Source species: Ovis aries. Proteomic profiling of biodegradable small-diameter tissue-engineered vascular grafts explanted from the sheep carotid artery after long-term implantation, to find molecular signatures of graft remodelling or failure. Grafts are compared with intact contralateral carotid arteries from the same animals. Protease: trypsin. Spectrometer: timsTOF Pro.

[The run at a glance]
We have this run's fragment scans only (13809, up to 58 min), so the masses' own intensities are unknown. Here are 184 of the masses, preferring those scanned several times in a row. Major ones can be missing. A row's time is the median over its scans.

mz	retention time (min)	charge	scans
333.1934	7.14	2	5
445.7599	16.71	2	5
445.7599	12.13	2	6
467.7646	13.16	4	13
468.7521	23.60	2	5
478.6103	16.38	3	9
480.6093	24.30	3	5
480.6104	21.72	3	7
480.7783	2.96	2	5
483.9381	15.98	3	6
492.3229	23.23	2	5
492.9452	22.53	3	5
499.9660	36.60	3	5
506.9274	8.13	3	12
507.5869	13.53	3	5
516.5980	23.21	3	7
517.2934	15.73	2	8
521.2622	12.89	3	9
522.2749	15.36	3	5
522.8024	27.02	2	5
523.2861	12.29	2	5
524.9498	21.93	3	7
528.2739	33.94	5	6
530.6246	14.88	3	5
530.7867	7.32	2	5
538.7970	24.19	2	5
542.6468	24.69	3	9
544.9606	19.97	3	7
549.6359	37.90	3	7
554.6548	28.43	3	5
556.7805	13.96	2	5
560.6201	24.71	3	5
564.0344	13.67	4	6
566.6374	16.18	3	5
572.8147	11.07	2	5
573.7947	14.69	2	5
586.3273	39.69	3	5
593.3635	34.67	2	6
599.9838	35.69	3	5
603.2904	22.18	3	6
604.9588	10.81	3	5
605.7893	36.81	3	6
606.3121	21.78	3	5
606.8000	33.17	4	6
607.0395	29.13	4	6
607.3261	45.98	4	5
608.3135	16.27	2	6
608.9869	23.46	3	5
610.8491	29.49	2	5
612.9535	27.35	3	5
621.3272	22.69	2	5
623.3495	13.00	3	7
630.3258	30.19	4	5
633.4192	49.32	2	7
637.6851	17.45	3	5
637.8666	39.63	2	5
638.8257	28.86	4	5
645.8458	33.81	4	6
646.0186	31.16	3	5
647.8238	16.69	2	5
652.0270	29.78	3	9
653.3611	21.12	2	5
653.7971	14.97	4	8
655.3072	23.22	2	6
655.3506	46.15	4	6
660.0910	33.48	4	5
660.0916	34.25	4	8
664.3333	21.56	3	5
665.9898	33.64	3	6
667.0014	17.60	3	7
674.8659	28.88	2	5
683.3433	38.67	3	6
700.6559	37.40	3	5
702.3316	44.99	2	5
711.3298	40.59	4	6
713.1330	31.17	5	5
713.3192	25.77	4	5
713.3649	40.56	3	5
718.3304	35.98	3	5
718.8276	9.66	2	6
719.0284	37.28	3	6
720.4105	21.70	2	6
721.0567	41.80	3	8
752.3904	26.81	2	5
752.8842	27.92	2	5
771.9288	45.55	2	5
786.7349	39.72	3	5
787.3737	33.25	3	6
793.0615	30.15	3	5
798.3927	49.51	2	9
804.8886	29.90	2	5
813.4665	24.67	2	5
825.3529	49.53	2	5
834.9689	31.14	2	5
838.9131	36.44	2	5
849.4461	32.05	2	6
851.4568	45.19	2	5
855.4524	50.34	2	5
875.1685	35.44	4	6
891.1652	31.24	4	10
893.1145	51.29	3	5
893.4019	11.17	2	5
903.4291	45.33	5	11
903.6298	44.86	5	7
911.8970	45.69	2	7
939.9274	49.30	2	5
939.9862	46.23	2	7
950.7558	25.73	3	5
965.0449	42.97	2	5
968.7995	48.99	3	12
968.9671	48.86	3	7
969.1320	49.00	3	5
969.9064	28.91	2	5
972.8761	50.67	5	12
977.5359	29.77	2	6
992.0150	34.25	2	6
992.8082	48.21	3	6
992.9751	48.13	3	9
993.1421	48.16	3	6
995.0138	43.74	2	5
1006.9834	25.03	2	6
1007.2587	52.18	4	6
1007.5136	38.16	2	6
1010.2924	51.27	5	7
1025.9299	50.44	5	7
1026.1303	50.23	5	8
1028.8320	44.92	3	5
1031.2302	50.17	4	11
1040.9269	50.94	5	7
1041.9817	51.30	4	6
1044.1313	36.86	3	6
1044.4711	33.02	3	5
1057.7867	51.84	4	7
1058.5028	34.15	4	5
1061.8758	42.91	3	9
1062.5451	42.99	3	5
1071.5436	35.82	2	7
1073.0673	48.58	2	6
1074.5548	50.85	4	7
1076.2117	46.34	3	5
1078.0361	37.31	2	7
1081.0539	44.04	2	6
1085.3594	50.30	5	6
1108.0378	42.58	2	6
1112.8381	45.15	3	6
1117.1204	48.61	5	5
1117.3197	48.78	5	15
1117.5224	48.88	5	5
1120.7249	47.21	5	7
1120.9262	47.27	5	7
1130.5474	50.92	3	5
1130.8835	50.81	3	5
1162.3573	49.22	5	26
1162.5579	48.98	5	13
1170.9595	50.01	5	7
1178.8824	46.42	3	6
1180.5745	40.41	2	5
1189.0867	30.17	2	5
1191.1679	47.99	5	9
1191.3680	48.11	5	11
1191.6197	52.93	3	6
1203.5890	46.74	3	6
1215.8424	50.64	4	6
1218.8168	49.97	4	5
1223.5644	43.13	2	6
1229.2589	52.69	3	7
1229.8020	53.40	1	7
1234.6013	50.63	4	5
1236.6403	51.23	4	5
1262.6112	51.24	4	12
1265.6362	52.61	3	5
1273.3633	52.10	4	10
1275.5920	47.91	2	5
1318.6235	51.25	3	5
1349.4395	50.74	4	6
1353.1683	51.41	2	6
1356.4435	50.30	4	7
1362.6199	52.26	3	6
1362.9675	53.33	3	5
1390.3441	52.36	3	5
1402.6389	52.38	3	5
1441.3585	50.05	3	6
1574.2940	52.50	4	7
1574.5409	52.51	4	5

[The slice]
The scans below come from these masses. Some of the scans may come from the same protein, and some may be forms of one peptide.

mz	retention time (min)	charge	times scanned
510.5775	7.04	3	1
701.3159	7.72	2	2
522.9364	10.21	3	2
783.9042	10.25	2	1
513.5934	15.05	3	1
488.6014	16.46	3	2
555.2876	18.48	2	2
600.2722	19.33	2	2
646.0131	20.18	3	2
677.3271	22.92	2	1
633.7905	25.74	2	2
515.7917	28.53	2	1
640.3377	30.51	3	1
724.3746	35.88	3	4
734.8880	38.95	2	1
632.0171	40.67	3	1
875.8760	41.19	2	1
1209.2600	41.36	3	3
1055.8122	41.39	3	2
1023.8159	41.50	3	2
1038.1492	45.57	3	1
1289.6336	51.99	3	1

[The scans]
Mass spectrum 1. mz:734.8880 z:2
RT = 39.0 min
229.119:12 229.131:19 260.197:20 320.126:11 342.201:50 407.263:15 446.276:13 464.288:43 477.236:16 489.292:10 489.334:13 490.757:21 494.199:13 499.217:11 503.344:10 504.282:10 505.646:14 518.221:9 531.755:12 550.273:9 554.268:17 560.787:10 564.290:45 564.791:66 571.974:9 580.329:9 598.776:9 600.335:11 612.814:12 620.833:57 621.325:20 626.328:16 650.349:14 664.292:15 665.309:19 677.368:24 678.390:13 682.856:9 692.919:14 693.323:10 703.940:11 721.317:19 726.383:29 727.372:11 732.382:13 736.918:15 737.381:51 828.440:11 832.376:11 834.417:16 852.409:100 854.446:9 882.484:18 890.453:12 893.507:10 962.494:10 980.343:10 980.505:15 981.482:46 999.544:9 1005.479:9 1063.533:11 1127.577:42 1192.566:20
Leading candidate: DLLFKDSADGFLK, 99%
Source protein: Signal recognition particle receptor subunit beta (JEQ12_001804, A0A836AQP3)
Identified fragments: b2 at 229.12; y2 at 260.20; int(DGF) at 320.13; b3 at 342.20; y3 at 407.26; y4-H2O at 446.28; y4 at 464.29; y9++ at 490.76; int(LFKD) at 504.28; b10++ at 531.76; y10++ at 564.29; b5-NH3 at 600.34; y11++ at 620.83; y6 at 650.35; y12++ at 677.37; precursor-NH3++ at 726.38; b6 at 732.38; y7 at 737.38; y8 at 852.41; b8 at 890.45; y9-H2O at 962.49; y9 at 980.51; b9 at 1005.48; y10 at 1127.58; b11-NH3 at 1192.57

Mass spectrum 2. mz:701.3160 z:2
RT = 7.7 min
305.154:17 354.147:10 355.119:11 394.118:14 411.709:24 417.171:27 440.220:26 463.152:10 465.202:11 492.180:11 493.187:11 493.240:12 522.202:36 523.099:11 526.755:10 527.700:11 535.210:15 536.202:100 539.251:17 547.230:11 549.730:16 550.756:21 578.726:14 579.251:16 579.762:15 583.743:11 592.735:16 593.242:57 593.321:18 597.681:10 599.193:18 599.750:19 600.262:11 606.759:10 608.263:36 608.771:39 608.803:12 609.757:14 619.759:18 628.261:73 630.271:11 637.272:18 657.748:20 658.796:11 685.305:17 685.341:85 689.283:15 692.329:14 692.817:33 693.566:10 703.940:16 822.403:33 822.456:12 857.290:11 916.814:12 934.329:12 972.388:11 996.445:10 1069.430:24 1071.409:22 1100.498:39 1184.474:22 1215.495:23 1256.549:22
Leading candidate: SVDDYHGC(cam)HLAK, 99%
Source protein: Signal recognition particle receptor subunit beta (JEQ12_001804, A0A836AQP3)
Identified fragments: int(HGC(cam)) at 355.12; y7++ at 411.71; int(HGC(cam)H) at 492.18; y8++ at 493.24; b9++ at 536.20; y9++ at 550.76; b10-H2O++ at 583.74; b10++ at 592.74; y10-NH3++ at 599.75; y10++ at 608.26; b11++ at 628.26; y6 at 685.34; y7 at 822.40; b8 at 934.33; b9 at 1071.41; y9 at 1100.50; b10 at 1184.47

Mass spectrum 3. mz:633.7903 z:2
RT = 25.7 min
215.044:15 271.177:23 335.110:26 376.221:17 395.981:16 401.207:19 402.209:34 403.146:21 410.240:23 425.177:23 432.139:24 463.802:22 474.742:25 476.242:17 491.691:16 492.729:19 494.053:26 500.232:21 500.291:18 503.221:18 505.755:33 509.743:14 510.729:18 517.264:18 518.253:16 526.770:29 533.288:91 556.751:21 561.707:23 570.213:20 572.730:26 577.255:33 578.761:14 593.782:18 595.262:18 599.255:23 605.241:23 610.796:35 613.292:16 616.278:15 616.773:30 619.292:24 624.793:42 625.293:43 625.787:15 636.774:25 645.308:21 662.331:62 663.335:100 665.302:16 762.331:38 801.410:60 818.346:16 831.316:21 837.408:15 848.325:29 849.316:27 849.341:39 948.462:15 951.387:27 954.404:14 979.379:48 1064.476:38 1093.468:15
Leading candidate: C(pyrocam)ASFRENMLR, 75%; alternatively anything else, 25%
Source protein: Signal recognition particle receptor subunit beta (JEQ12_001804, A0A836AQP3), if the peptide is right
Identified fragments: y2-NH3 at 271.18; y6-NH3++ at 401.21; y7-NH3++ at 474.74; y8-NH3++ at 518.25; y8++ at 526.77; y4 at 533.29; y5-NH3 at 645.31; y5 at 662.33; y6-NH3 at 801.41; b7-NH3 at 831.32; a8 at 951.39; b8 at 979.38

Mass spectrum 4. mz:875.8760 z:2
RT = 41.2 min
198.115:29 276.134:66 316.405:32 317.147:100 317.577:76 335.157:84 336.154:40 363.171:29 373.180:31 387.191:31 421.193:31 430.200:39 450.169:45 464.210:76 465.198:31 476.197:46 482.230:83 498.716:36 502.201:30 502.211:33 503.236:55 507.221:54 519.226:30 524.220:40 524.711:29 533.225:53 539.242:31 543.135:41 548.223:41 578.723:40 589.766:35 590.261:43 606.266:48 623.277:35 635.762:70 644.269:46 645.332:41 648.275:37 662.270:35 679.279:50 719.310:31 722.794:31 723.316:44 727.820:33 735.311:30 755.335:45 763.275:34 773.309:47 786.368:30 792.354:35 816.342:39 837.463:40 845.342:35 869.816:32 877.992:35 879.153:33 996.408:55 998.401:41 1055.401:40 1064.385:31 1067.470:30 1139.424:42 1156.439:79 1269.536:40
Leading candidate: AVTDC(cam)TSNFC(cam)LFQST, 99%
Source protein: Signal recognition particle receptor subunit beta (JEQ12_001804, A0A836AQP3)
Identified fragments: y3-H2O at 317.15; y3 at 335.16; int(FQS) at 363.17; b4 at 387.19; int(FC(cam)L) at 421.19; y4-H2O at 464.21; y4-NH3 at 465.20; y4 at 482.23; b6 at 648.28; b7 at 735.31; y6 at 755.34; b9 at 996.41; b10-NH3 at 1139.42; b10 at 1156.44; b11 at 1269.54

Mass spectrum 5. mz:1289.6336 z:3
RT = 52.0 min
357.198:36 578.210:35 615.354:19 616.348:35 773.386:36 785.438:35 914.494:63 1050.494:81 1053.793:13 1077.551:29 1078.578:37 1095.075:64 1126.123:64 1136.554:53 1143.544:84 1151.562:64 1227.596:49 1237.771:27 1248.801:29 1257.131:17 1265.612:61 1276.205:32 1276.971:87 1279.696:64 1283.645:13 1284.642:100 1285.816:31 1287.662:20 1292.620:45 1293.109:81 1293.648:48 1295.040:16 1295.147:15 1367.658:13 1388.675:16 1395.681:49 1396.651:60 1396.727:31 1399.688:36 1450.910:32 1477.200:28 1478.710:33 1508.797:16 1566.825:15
Leading candidate: KMWGWLWTEAGAQSELENALGIGGFGYPAMAAINAR, 60%; alternatively anything else, 40%
Source protein: Protein disulfide-isomerase A6 (PDIA6, A0A6P3YI89), if the peptide is right
Identified fragments: y6 at 615.35; y9 at 914.49; b18-H2O++ at 1050.49; y10 at 1077.55; b20++ at 1151.56; b22-H2O++ at 1227.60; precursor-H2O+++ at 1283.65; b24-H2O++ at 1284.64; b24++ at 1293.65; y14 at 1395.68; b12-H2O at 1399.69; b27++ at 1477.20; y15 at 1508.80

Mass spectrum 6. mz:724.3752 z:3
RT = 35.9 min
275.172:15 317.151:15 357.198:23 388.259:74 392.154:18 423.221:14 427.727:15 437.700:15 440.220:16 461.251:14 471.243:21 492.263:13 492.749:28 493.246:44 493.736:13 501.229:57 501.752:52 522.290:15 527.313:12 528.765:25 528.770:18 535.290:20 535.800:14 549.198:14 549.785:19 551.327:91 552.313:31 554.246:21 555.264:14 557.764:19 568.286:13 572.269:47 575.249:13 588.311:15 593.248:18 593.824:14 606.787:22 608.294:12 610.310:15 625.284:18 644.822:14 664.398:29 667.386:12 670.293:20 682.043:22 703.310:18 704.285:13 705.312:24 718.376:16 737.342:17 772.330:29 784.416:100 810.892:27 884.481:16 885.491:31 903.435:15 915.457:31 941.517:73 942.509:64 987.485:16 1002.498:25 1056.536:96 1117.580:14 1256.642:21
Leading candidate: IVKGEADAMSLDGGYLYIAGK, 99%
Source protein: Signal recognition particle receptor subunit beta (JEQ12_001804, A0A836AQP3)
Identified fragments: y3 at 275.17; b7++ at 357.20; y4 at 388.26; int(YLY) at 440.22; b10-H2O++ at 492.75; b10-NH3++ at 493.25; b10++ at 501.75; b5 at 527.31; y10++ at 528.77; b11-NH3++ at 549.79; y5 at 551.33; y6 at 664.40; precursor-H2O+++ at 718.38; b8 at 784.42; b16++ at 810.89; y8 at 884.48; b9 at 915.46; y9 at 941.52; b10 at 1002.50; y10 at 1056.54; y12 at 1256.64

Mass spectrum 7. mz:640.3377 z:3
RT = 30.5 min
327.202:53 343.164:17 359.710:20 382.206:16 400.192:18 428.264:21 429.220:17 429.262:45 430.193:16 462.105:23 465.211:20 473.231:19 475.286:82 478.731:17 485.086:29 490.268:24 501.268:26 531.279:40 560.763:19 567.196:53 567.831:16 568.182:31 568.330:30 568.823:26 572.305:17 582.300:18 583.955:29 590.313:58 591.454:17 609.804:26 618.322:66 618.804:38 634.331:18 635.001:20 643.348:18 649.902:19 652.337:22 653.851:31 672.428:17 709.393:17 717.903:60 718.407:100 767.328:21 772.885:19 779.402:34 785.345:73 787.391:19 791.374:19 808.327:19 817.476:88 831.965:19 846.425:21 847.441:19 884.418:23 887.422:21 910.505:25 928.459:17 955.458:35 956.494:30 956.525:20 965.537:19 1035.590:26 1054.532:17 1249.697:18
Leading candidate: C(pyrocam)LVEKGDVAFVKDQTVK, 70%; alternatively anything else, 30%
Source protein: Signal recognition particle receptor subunit beta (JEQ12_001804, A0A836AQP3), if the peptide is right
Identified fragments: int(GDVA) at 343.16; y6++ at 359.71; int(EKGD) at 430.19; y4 at 475.29; int(FVKD) at 490.27; y10++ at 567.83; y5-H2O at 572.31; y5 at 590.31; precursor-H2O+++ at 634.33; y12++ at 653.85; y13-NH3++ at 709.39; y13++ at 717.90; y6 at 718.41; b7-H2O at 767.33; b7 at 785.35; y7 at 817.48; y15++ at 831.97; b8 at 884.42; b9 at 955.46; y9 at 1035.59; y11 at 1249.70

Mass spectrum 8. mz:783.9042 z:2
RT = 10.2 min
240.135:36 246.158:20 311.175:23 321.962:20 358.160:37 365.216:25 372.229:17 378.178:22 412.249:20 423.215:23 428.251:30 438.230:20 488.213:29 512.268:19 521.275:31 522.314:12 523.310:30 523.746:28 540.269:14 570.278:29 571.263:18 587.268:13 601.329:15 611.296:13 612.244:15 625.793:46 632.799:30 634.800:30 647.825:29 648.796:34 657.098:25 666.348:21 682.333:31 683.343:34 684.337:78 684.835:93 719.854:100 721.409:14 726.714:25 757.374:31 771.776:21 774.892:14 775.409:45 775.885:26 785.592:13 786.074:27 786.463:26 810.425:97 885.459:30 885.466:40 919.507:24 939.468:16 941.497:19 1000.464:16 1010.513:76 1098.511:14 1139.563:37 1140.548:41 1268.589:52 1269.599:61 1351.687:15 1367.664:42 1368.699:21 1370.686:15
Leading candidate: KAVEEAEKC(cam)YLAR, 99%
Source protein: a variant or close relative of Signal recognition particle receptor subunit beta (JEQ12_001804, A0A836AQP3)
Identified fragments: y2 at 246.16; int(VEE) at 358.16; b4 at 428.25; y4 at 522.31; b5-NH3 at 540.27; y9++ at 570.28; b6-NH3 at 611.30; y10-H2O++ at 625.79; y10++ at 634.80; y5 at 682.33; y11++ at 684.34; y11++ isotope at 684.84; y12++ at 719.85; b7 at 757.37; precursor-H2O++ at 774.89; y6 at 810.43; b8 at 885.47; y7 at 939.47; y8 at 1010.51; y9 at 1139.56; y10 at 1268.59; y10 isotope at 1269.60; y11 at 1367.66

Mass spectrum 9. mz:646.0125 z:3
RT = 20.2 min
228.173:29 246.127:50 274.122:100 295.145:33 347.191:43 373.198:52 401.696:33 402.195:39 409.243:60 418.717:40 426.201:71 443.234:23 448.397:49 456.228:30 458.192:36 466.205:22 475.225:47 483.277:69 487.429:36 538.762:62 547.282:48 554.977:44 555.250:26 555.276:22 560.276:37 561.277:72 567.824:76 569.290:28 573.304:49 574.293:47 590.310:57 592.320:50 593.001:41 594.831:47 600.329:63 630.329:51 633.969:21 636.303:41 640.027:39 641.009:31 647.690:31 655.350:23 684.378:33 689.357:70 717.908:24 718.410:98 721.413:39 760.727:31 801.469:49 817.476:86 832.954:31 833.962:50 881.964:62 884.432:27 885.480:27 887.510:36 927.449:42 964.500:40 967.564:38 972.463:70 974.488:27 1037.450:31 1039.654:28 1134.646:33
Leading candidate: C(cam)LVEKGDVAFVKDQTVK, 99%
Source protein: Signal recognition particle receptor subunit beta (JEQ12_001804, A0A836AQP3)
Identified fragments: a2 at 246.13; b2 at 274.12; b3 at 373.20; b7++ at 401.70; y7++ at 409.24; y15+++ at 554.98; b10++ at 560.28; y10++ at 567.82; y5 at 590.31; b5 at 630.33; y13++ at 717.91; y6 at 718.41; y7 at 817.48; b8-NH3 at 884.43; b9 at 972.46; y10 at 1134.65

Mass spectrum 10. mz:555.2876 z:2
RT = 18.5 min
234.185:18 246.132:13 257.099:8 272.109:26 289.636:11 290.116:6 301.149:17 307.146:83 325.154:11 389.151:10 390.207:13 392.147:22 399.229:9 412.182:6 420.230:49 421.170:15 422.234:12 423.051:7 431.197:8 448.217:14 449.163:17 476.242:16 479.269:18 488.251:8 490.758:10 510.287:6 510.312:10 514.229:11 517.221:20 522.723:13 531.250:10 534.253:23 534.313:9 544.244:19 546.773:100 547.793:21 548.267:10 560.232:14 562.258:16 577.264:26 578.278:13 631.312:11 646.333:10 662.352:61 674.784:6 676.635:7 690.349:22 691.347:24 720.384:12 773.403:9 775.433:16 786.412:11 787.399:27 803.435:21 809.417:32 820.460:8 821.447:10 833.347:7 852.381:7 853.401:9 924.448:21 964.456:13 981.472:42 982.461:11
Leading candidate: KGDFELLC(cam)K, 99%
Source protein: Signal recognition particle receptor subunit beta (JEQ12_001804, A0A836AQP3)
Identified fragments: y2-NH3 at 290.12; b3 at 301.15; y2 at 307.15; int(DFE) at 392.15; y3 at 420.23; b4-NH3 at 431.20; b4 at 448.22; precursor-NH3++ at 546.77; b5-NH3 at 560.23; b5 at 577.26; y5 at 662.35; b6 at 690.35; a7 at 775.43; b7-NH3 at 786.41; b7 at 803.44; y6 at 809.42; y7 at 924.45; y8-NH3 at 964.46; y8 at 981.47

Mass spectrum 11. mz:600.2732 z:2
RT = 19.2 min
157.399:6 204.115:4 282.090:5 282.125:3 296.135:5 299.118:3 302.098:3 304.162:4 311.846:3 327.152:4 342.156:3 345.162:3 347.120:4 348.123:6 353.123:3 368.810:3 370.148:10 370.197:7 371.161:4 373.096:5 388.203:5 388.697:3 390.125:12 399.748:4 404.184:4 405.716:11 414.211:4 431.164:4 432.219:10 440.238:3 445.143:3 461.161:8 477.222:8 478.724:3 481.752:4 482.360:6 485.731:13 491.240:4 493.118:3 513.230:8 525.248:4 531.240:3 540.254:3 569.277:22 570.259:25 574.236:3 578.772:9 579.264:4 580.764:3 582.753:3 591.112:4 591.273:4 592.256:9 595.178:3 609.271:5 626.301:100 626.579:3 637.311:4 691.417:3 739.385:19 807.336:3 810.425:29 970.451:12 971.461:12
Leading candidate: (carb)-WC(cam)AIGHQER, 85%; alternatively anything else, 15%
Source protein: Signal recognition particle receptor subunit beta (JEQ12_001804, A0A836AQP3)
Identified fragments: y2 at 304.16; int(C(cam)AI) at 345.16; y6++ at 370.20; b2 at 390.13; y7++ at 405.72; y3-H2O at 414.21; y3 at 432.22; b3 at 461.16; y8-NH3++ at 477.22; y8++ at 485.73; y4 at 569.28; precursor-H2O++ at 591.27; y5-NH3 at 609.27; y5 at 626.30; y6 at 739.39; y7 at 810.43; y8 at 970.45; y8 isotope at 971.46

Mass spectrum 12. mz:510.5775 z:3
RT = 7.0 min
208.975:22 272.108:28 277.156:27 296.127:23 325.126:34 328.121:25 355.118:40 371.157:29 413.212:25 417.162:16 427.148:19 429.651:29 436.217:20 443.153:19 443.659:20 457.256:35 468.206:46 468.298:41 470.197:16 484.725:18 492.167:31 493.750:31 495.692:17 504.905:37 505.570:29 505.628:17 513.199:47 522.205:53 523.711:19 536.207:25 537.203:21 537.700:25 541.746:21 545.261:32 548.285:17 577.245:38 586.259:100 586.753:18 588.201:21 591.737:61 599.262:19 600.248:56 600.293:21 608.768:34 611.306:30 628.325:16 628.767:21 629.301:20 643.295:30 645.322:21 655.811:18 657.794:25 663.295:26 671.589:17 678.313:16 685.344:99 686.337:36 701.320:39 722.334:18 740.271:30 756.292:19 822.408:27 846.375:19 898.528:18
Compared with scan 2, this peptide measures about 128.09 Da heavier. Shared peaks include scan 2's y6 and y7. Moved by the same mass, divided by the ion's charge: scan 2's b9++ to 600.25 (b10++ here).
Leading candidate: KSVDDYHGC(cam)HLAK, 99%
Source protein: Signal recognition particle receptor subunit beta (JEQ12_001804, A0A836AQP3)
Identified fragments: int(HGC(cam)) at 355.12; int(SVDD) at 417.16; int(GC(cam)HL) at 468.21; y4 at 468.30; y8-NH3++ at 484.73; precursor-NH3+++ at 504.91; y9-H2O++ at 541.75; b5 at 545.26; b10-NH3++ at 591.74; y10-H2O++ at 599.26; b10++ at 600.25; y5-NH3 at 611.31; y5 at 628.33; y11++ at 657.79; y6 at 685.34; y12++ at 701.32; y7 at 822.41

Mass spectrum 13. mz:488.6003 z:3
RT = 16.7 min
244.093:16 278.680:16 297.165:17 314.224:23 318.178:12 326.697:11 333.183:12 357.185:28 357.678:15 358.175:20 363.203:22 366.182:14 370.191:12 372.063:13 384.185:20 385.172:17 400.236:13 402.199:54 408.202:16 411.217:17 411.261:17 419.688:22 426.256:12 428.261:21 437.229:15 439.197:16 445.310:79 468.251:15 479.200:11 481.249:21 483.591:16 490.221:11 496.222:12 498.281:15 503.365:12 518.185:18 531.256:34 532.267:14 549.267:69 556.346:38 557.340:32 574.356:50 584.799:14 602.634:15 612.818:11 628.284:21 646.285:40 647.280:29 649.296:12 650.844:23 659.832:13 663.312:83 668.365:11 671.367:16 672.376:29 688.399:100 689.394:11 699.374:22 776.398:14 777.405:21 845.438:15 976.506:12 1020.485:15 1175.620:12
Leading candidate: KGTDFNLNELKGK, 99%
Source protein: Signal recognition particle receptor subunit beta (JEQ12_001804, A0A836AQP3)
Identified fragments: int(NE) at 244.09; y5-H2O++ at 278.68; b4-H2O at 384.19; b4-NH3 at 385.17; b4 at 402.20; y4 at 445.31; b5-H2O at 531.26; b5 at 549.27; y5-H2O at 556.35; y5 at 574.36; b6-NH3 at 646.29; y12-NH3++ at 659.83; b6 at 663.31; y6-NH3 at 671.37; y6 at 688.40; b7 at 776.40

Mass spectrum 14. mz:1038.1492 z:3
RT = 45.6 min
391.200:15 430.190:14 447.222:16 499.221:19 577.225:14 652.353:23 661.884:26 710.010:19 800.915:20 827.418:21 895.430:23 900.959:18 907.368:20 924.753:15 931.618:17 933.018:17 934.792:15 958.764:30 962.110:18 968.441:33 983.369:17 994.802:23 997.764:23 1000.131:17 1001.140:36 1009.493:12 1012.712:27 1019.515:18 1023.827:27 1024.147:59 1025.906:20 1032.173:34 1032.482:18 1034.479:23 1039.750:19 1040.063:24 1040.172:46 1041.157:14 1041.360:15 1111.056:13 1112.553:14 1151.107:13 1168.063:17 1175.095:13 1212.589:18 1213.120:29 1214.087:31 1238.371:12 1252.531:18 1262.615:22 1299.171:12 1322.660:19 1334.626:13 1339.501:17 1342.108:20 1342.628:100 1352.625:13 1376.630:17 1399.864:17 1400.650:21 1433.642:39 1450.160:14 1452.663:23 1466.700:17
Leading candidate: (carb)-AVTDC(cam)TSNFC(cam)LFQSTSKDLLFRDDTK, 35%; alternatively anything else, 65%
Source protein: Signal recognition particle receptor subunit beta (JEQ12_001804, A0A836AQP3), if the peptide is right
Identified fragments: y6++ at 391.20; b4 at 430.19; y14++ at 827.42; y15++ at 900.96; y25+++ at 1000.13; precursor-NH3+++ at 1032.48; y18++ at 1111.06; y19++ at 1168.06; y22++ at 1342.11; y24++ at 1450.16

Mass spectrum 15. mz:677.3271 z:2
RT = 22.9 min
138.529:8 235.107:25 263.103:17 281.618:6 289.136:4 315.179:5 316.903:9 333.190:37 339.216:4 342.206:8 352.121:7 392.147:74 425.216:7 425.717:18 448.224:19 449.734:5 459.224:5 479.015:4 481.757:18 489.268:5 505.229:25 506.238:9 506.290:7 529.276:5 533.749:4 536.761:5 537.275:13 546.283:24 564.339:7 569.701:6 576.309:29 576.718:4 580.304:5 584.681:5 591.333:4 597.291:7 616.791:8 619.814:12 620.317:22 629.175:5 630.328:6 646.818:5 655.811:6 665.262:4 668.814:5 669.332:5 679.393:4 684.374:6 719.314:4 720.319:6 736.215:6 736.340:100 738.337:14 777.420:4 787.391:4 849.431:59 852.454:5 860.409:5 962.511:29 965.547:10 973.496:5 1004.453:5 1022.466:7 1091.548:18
Leading candidate: DFELLC(cam)KDGTR, 99%
Source protein: Signal recognition particle receptor subunit beta (JEQ12_001804, A0A836AQP3)
Identified fragments: a2 at 235.11; b2 at 263.10; int(C(cam)K) at 289.14; y3-H2O at 315.18; y3 at 333.19; b3 at 392.15; y7++ at 425.22; y4 at 448.22; y8++ at 481.76; b4 at 505.23; y9-H2O++ at 537.28; y9++ at 546.28; y5 at 576.31; y10++ at 619.81; precursor-NH3++ at 668.81; y6-NH3 at 719.31; y6 at 736.34; y7 at 849.43; y8 at 962.51; b8-NH3 at 1004.45; y9 at 1091.55

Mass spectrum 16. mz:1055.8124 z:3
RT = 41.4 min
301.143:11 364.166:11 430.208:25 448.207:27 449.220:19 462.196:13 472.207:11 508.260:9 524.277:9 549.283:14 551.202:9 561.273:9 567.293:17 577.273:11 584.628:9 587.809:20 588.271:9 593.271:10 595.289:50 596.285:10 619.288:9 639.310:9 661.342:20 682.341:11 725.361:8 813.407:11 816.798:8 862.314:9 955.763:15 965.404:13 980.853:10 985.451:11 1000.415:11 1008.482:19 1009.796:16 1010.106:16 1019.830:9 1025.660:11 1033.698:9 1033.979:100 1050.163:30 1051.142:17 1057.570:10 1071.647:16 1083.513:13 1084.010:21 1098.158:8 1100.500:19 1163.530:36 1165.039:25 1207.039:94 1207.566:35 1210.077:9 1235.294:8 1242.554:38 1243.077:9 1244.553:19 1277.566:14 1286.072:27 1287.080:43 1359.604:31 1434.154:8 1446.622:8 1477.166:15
Leading candidate: AAASFFSASC(cam)VPC(cam)ADQSSFPKLC(cam)QLC(cam)AGK, 90%
Source protein: Signal recognition particle receptor subunit beta (JEQ12_001804, A0A836AQP3)
Identified fragments: b5-H2O at 430.21; a6 at 567.29; b6-H2O at 577.27; y10++ at 587.81; b6 at 595.29; y11++ at 661.34; y17++ at 985.45; b10 at 1000.42; y18++ at 1033.98; y19++ at 1083.51; y19++ isotope at 1084.01; y20++ at 1163.53; y21++ at 1207.04; y22++ at 1242.55; y23-NH3++ at 1277.57; y23++ at 1286.07; y24++ at 1359.60

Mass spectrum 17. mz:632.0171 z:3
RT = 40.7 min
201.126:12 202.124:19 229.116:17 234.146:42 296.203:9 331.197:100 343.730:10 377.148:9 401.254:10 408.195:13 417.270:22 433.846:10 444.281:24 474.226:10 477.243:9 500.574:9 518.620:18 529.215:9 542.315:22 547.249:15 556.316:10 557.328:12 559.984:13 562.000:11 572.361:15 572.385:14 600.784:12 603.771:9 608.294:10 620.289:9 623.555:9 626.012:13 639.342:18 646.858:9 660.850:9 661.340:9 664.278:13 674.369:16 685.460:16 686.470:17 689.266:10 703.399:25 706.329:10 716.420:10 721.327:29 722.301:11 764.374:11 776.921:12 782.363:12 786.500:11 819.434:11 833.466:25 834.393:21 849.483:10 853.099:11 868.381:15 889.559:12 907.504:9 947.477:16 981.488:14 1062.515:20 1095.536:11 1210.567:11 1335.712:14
Relative to scan 1, this peptide measures about 425.27 Da heavier. The peaks in common include that scan's b2. Shifted by that mass, divided by the ion's charge: that scan's y2 to 685.46 (y6 here), y4 to 889.56 (y8 here), y9++ to 703.40 (y13++ here), y10++ to 776.92 (y14++ here), y11++ to 833.47 (y15++ here).
Leading candidate: DLLFKDSADGFLKIPSK, 99%
Source protein: Signal recognition particle receptor subunit beta (JEQ12_001804, A0A836AQP3)
Identified fragments: a2 at 201.13; b2 at 229.12; y2 at 234.15; y3 at 331.20; y4 at 444.28; y5 at 572.39; precursor-H2O+++ at 626.01; y12++ at 639.34; y6 at 685.46; y13++ at 703.40; y14++ at 776.92; b7 at 819.43; y15++ at 833.47; y8 at 889.56; b10 at 1062.52

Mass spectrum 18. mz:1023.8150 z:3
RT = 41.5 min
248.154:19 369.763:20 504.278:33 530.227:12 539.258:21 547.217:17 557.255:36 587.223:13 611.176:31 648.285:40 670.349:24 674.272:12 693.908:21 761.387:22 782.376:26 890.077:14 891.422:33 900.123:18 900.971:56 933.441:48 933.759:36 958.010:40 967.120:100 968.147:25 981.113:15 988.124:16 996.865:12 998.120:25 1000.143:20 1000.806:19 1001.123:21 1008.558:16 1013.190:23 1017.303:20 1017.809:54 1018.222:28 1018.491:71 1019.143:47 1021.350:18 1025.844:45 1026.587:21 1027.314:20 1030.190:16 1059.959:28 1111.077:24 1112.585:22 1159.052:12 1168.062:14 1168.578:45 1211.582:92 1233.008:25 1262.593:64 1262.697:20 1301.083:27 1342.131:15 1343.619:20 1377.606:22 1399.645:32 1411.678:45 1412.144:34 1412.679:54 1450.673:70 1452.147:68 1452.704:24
Leading candidate: AVTDC(cam)TSNFC(cam)LFQSTSKDLLFRDDTK, 90%
Source protein: Signal recognition particle receptor subunit beta (JEQ12_001804, A0A836AQP3)
Identified fragments: y8++ at 504.28; b5 at 547.22; y15++ at 900.97; precursor-H2O+++ at 1017.81; y19-H2O++ at 1159.05; y19++ at 1168.06; y20++ at 1211.58; y22++ at 1342.13; y23++ at 1399.65

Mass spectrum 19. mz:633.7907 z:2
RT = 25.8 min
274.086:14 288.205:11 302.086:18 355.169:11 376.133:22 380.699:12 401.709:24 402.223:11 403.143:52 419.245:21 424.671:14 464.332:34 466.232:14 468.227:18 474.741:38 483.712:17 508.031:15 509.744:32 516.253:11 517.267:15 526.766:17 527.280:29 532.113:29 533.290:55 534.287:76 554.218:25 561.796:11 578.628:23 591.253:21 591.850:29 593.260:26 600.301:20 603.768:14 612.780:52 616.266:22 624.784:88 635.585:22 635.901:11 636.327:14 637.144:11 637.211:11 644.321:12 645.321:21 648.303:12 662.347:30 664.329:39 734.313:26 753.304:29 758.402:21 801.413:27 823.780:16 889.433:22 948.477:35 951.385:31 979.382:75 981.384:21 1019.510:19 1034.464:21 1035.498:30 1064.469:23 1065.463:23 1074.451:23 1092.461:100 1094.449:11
Leading candidate: no confident match

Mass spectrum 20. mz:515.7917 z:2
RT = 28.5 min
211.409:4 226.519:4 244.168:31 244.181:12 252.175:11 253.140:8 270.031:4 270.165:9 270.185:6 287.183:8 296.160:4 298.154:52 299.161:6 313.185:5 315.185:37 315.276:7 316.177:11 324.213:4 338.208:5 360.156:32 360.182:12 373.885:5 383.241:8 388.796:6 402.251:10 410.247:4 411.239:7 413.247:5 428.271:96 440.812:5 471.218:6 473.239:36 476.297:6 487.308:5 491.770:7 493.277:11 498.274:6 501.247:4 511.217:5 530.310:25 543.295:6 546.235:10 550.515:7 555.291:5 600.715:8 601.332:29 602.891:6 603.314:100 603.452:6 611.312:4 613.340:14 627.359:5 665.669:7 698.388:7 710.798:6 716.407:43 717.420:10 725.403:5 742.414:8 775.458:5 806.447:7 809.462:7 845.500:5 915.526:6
Leading candidate: WKIPFDPK, 80%; alternatively anything else, 20%
Source protein: Uncharacterized protein (LOC101116892, A0AC11BCX1), if the peptide is right
Identified fragments: y2 at 244.17; b2 at 315.19; b3 at 428.27; y6 at 716.41

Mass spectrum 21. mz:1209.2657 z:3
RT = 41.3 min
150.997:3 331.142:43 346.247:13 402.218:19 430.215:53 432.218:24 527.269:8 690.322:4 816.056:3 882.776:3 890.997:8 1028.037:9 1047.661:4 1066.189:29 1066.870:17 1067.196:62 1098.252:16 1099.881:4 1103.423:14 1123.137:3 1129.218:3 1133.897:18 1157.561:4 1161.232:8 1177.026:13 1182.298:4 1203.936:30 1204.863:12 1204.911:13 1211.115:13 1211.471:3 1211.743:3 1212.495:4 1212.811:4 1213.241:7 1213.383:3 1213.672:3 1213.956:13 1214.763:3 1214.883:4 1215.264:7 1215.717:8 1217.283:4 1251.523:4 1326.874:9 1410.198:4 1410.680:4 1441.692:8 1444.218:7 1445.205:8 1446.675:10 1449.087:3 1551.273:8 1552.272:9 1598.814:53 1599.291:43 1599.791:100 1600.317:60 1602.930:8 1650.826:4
Leading candidate: C(cam)GLVPVLAENYETEGTDC(cam)KDTPEKGYLAVAVVK, 60%; alternatively anything else, 40%
Source protein: Signal recognition particle receptor subunit beta (JEQ12_001804, A0A836AQP3), if the peptide is right
Identified fragments: b3 at 331.14; a4 at 402.22; b4 at 430.22; b5 at 527.27; y10 at 1047.66; b21++ at 1177.03; y26++ at 1444.22; y29++ at 1598.81

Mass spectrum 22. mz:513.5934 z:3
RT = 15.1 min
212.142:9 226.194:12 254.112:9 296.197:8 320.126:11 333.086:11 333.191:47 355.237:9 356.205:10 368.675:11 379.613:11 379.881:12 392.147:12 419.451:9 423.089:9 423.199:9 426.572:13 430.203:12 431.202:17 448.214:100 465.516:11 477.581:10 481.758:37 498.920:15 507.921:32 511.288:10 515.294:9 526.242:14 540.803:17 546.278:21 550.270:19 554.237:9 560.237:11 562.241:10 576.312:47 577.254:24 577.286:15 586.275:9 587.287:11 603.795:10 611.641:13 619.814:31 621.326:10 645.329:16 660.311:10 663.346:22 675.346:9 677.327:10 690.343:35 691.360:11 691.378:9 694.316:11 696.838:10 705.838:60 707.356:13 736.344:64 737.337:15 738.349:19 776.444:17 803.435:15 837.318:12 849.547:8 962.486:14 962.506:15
Relative to scan 15, the neutral mass is about 185.12 Da heavier. Recurring here: that scan's y3, y5, y6, y8, y8++ and y10++. Moved by the same mass: that scan's b2 to 448.21 (b4 here), b3 to 577.25 (b5 here), b4 to 690.34 (b6 here).
Leading candidate: KGDFELLC(cam)KDGTR, 99%
Source protein: Signal recognition particle receptor subunit beta (JEQ12_001804, A0A836AQP3)
Identified fragments: int(GDF) at 320.13; y3 at 333.19; y6++ at 368.68; int(DFE) at 392.15; b4-H2O at 430.20; b4 at 448.21; y8++ at 481.76; precursor-NH3+++ at 507.92; b9++ at 546.28; b5-NH3 at 560.24; y5 at 576.31; b5 at 577.25; b10++ at 603.80; y10++ at 619.81; y11++ at 677.33; b6 at 690.34; y12-H2O++ at 696.84; y12++ at 705.84; y6 at 736.34; b7 at 803.44; y8 at 962.51

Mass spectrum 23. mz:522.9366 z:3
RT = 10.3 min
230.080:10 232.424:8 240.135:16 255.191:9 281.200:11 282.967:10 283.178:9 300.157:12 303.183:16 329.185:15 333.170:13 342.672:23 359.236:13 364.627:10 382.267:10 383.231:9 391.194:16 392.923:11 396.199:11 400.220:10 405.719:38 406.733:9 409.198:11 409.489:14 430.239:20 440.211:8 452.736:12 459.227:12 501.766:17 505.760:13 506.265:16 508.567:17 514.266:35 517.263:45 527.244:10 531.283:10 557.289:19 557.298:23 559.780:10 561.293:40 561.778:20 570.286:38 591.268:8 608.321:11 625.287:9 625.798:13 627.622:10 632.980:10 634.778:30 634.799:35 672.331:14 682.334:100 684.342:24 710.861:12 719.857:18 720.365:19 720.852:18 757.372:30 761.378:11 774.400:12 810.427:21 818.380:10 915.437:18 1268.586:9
Same neutral mass as scan 8, in a different charge state and at about the same time. Recurring here: that scan's b7, y5, y6, y9++, y10, y10++, y11++ and y12++.
Leading candidate: KAVEEAEKC(cam)YLAR, 99%
Source protein: a variant or close relative of Signal recognition particle receptor subunit beta (JEQ12_001804, A0A836AQP3)
Identified fragments: b3-H2O at 281.20; int(AVE) at 300.16; int(AEK) at 329.19; y3 at 359.24; y6++ at 405.72; y8++ at 505.76; y8++ isotope at 506.27; precursor-NH3+++ at 517.26; b5 at 557.29; y9++ at 570.29; y10-H2O++ at 625.80; y10++ at 634.80; y5 at 682.33; y11++ at 684.34; y12-H2O++ at 710.86; y12++ at 719.86; b7 at 757.37; y6 at 810.43; y10 at 1268.59

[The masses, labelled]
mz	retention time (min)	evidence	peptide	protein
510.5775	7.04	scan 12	KSVDDYHGC(cam)HLAK	Signal recognition particle receptor subunit beta (A0A836AQP3)
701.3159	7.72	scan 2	SVDDYHGC(cam)HLAK	Signal recognition particle receptor subunit beta (A0A836AQP3)
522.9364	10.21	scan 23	KAVEEAEKC(cam)YLAR	a variant or close relative of Signal recognition particle receptor subunit beta (A0A836AQP3)
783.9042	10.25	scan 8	KAVEEAEKC(cam)YLAR	a variant or close relative of Signal recognition particle receptor subunit beta (A0A836AQP3)
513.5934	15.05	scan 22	KGDFELLC(cam)KDGTR	Signal recognition particle receptor subunit beta (A0A836AQP3)
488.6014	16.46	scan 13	KGTDFNLNELKGK	Signal recognition particle receptor subunit beta (A0A836AQP3)
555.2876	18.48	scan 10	KGDFELLC(cam)K	Signal recognition particle receptor subunit beta (A0A836AQP3)
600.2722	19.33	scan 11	(carb)-WC(cam)AIGHQER	Signal recognition particle receptor subunit beta (A0A836AQP3)
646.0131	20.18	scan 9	C(cam)LVEKGDVAFVKDQTVK	Signal recognition particle receptor subunit beta (A0A836AQP3)
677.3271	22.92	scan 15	DFELLC(cam)KDGTR	Signal recognition particle receptor subunit beta (A0A836AQP3)
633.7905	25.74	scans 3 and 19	C(pyrocam)ASFRENMLR (uncertain)	Signal recognition particle receptor subunit beta (A0A836AQP3), if the peptide is right
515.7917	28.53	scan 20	WKIPFDPK (uncertain)	Uncharacterized protein (A0AC11BCX1), if the peptide is right
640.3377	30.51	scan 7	C(pyrocam)LVEKGDVAFVKDQTVK (uncertain)	Signal recognition particle receptor subunit beta (A0A836AQP3), if the peptide is right
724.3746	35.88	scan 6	IVKGEADAMSLDGGYLYIAGK	Signal recognition particle receptor subunit beta (A0A836AQP3)
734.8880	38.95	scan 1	DLLFKDSADGFLK	Signal recognition particle receptor subunit beta (A0A836AQP3)
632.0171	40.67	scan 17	DLLFKDSADGFLKIPSK	Signal recognition particle receptor subunit beta (A0A836AQP3)
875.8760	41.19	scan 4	AVTDC(cam)TSNFC(cam)LFQST	Signal recognition particle receptor subunit beta (A0A836AQP3)
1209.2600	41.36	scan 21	C(cam)GLVPVLAENYETEGTDC(cam)KDTPEKGYLAVAVVK (uncertain)	Signal recognition particle receptor subunit beta (A0A836AQP3), if the peptide is right
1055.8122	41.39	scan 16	AAASFFSASC(cam)VPC(cam)ADQSSFPKLC(cam)QLC(cam)AGK	Signal recognition particle receptor subunit beta (A0A836AQP3)
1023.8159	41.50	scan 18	AVTDC(cam)TSNFC(cam)LFQSTSKDLLFRDDTK	Signal recognition particle receptor subunit beta (A0A836AQP3)
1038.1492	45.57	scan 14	(carb)-AVTDC(cam)TSNFC(cam)LFQSTSKDLLFRDDTK (only a guess)	Signal recognition particle receptor subunit beta (A0A836AQP3), if the peptide is right
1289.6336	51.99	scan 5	KMWGWLWTEAGAQSELENALGIGGFGYPAMAAINAR (uncertain)	PDIA6, if the peptide is right

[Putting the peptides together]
- Scans 1, 2, 4, 6, 8, 9, 10, 11, 12, 13, 15, 16, 17, 18, 22 and 23: 15 peptides of Signal recognition particle receptor subunit beta (JEQ12_001804, A0A836AQP3) or of its close relatives. Scans 3, 7, 14 and 21 may belong here too.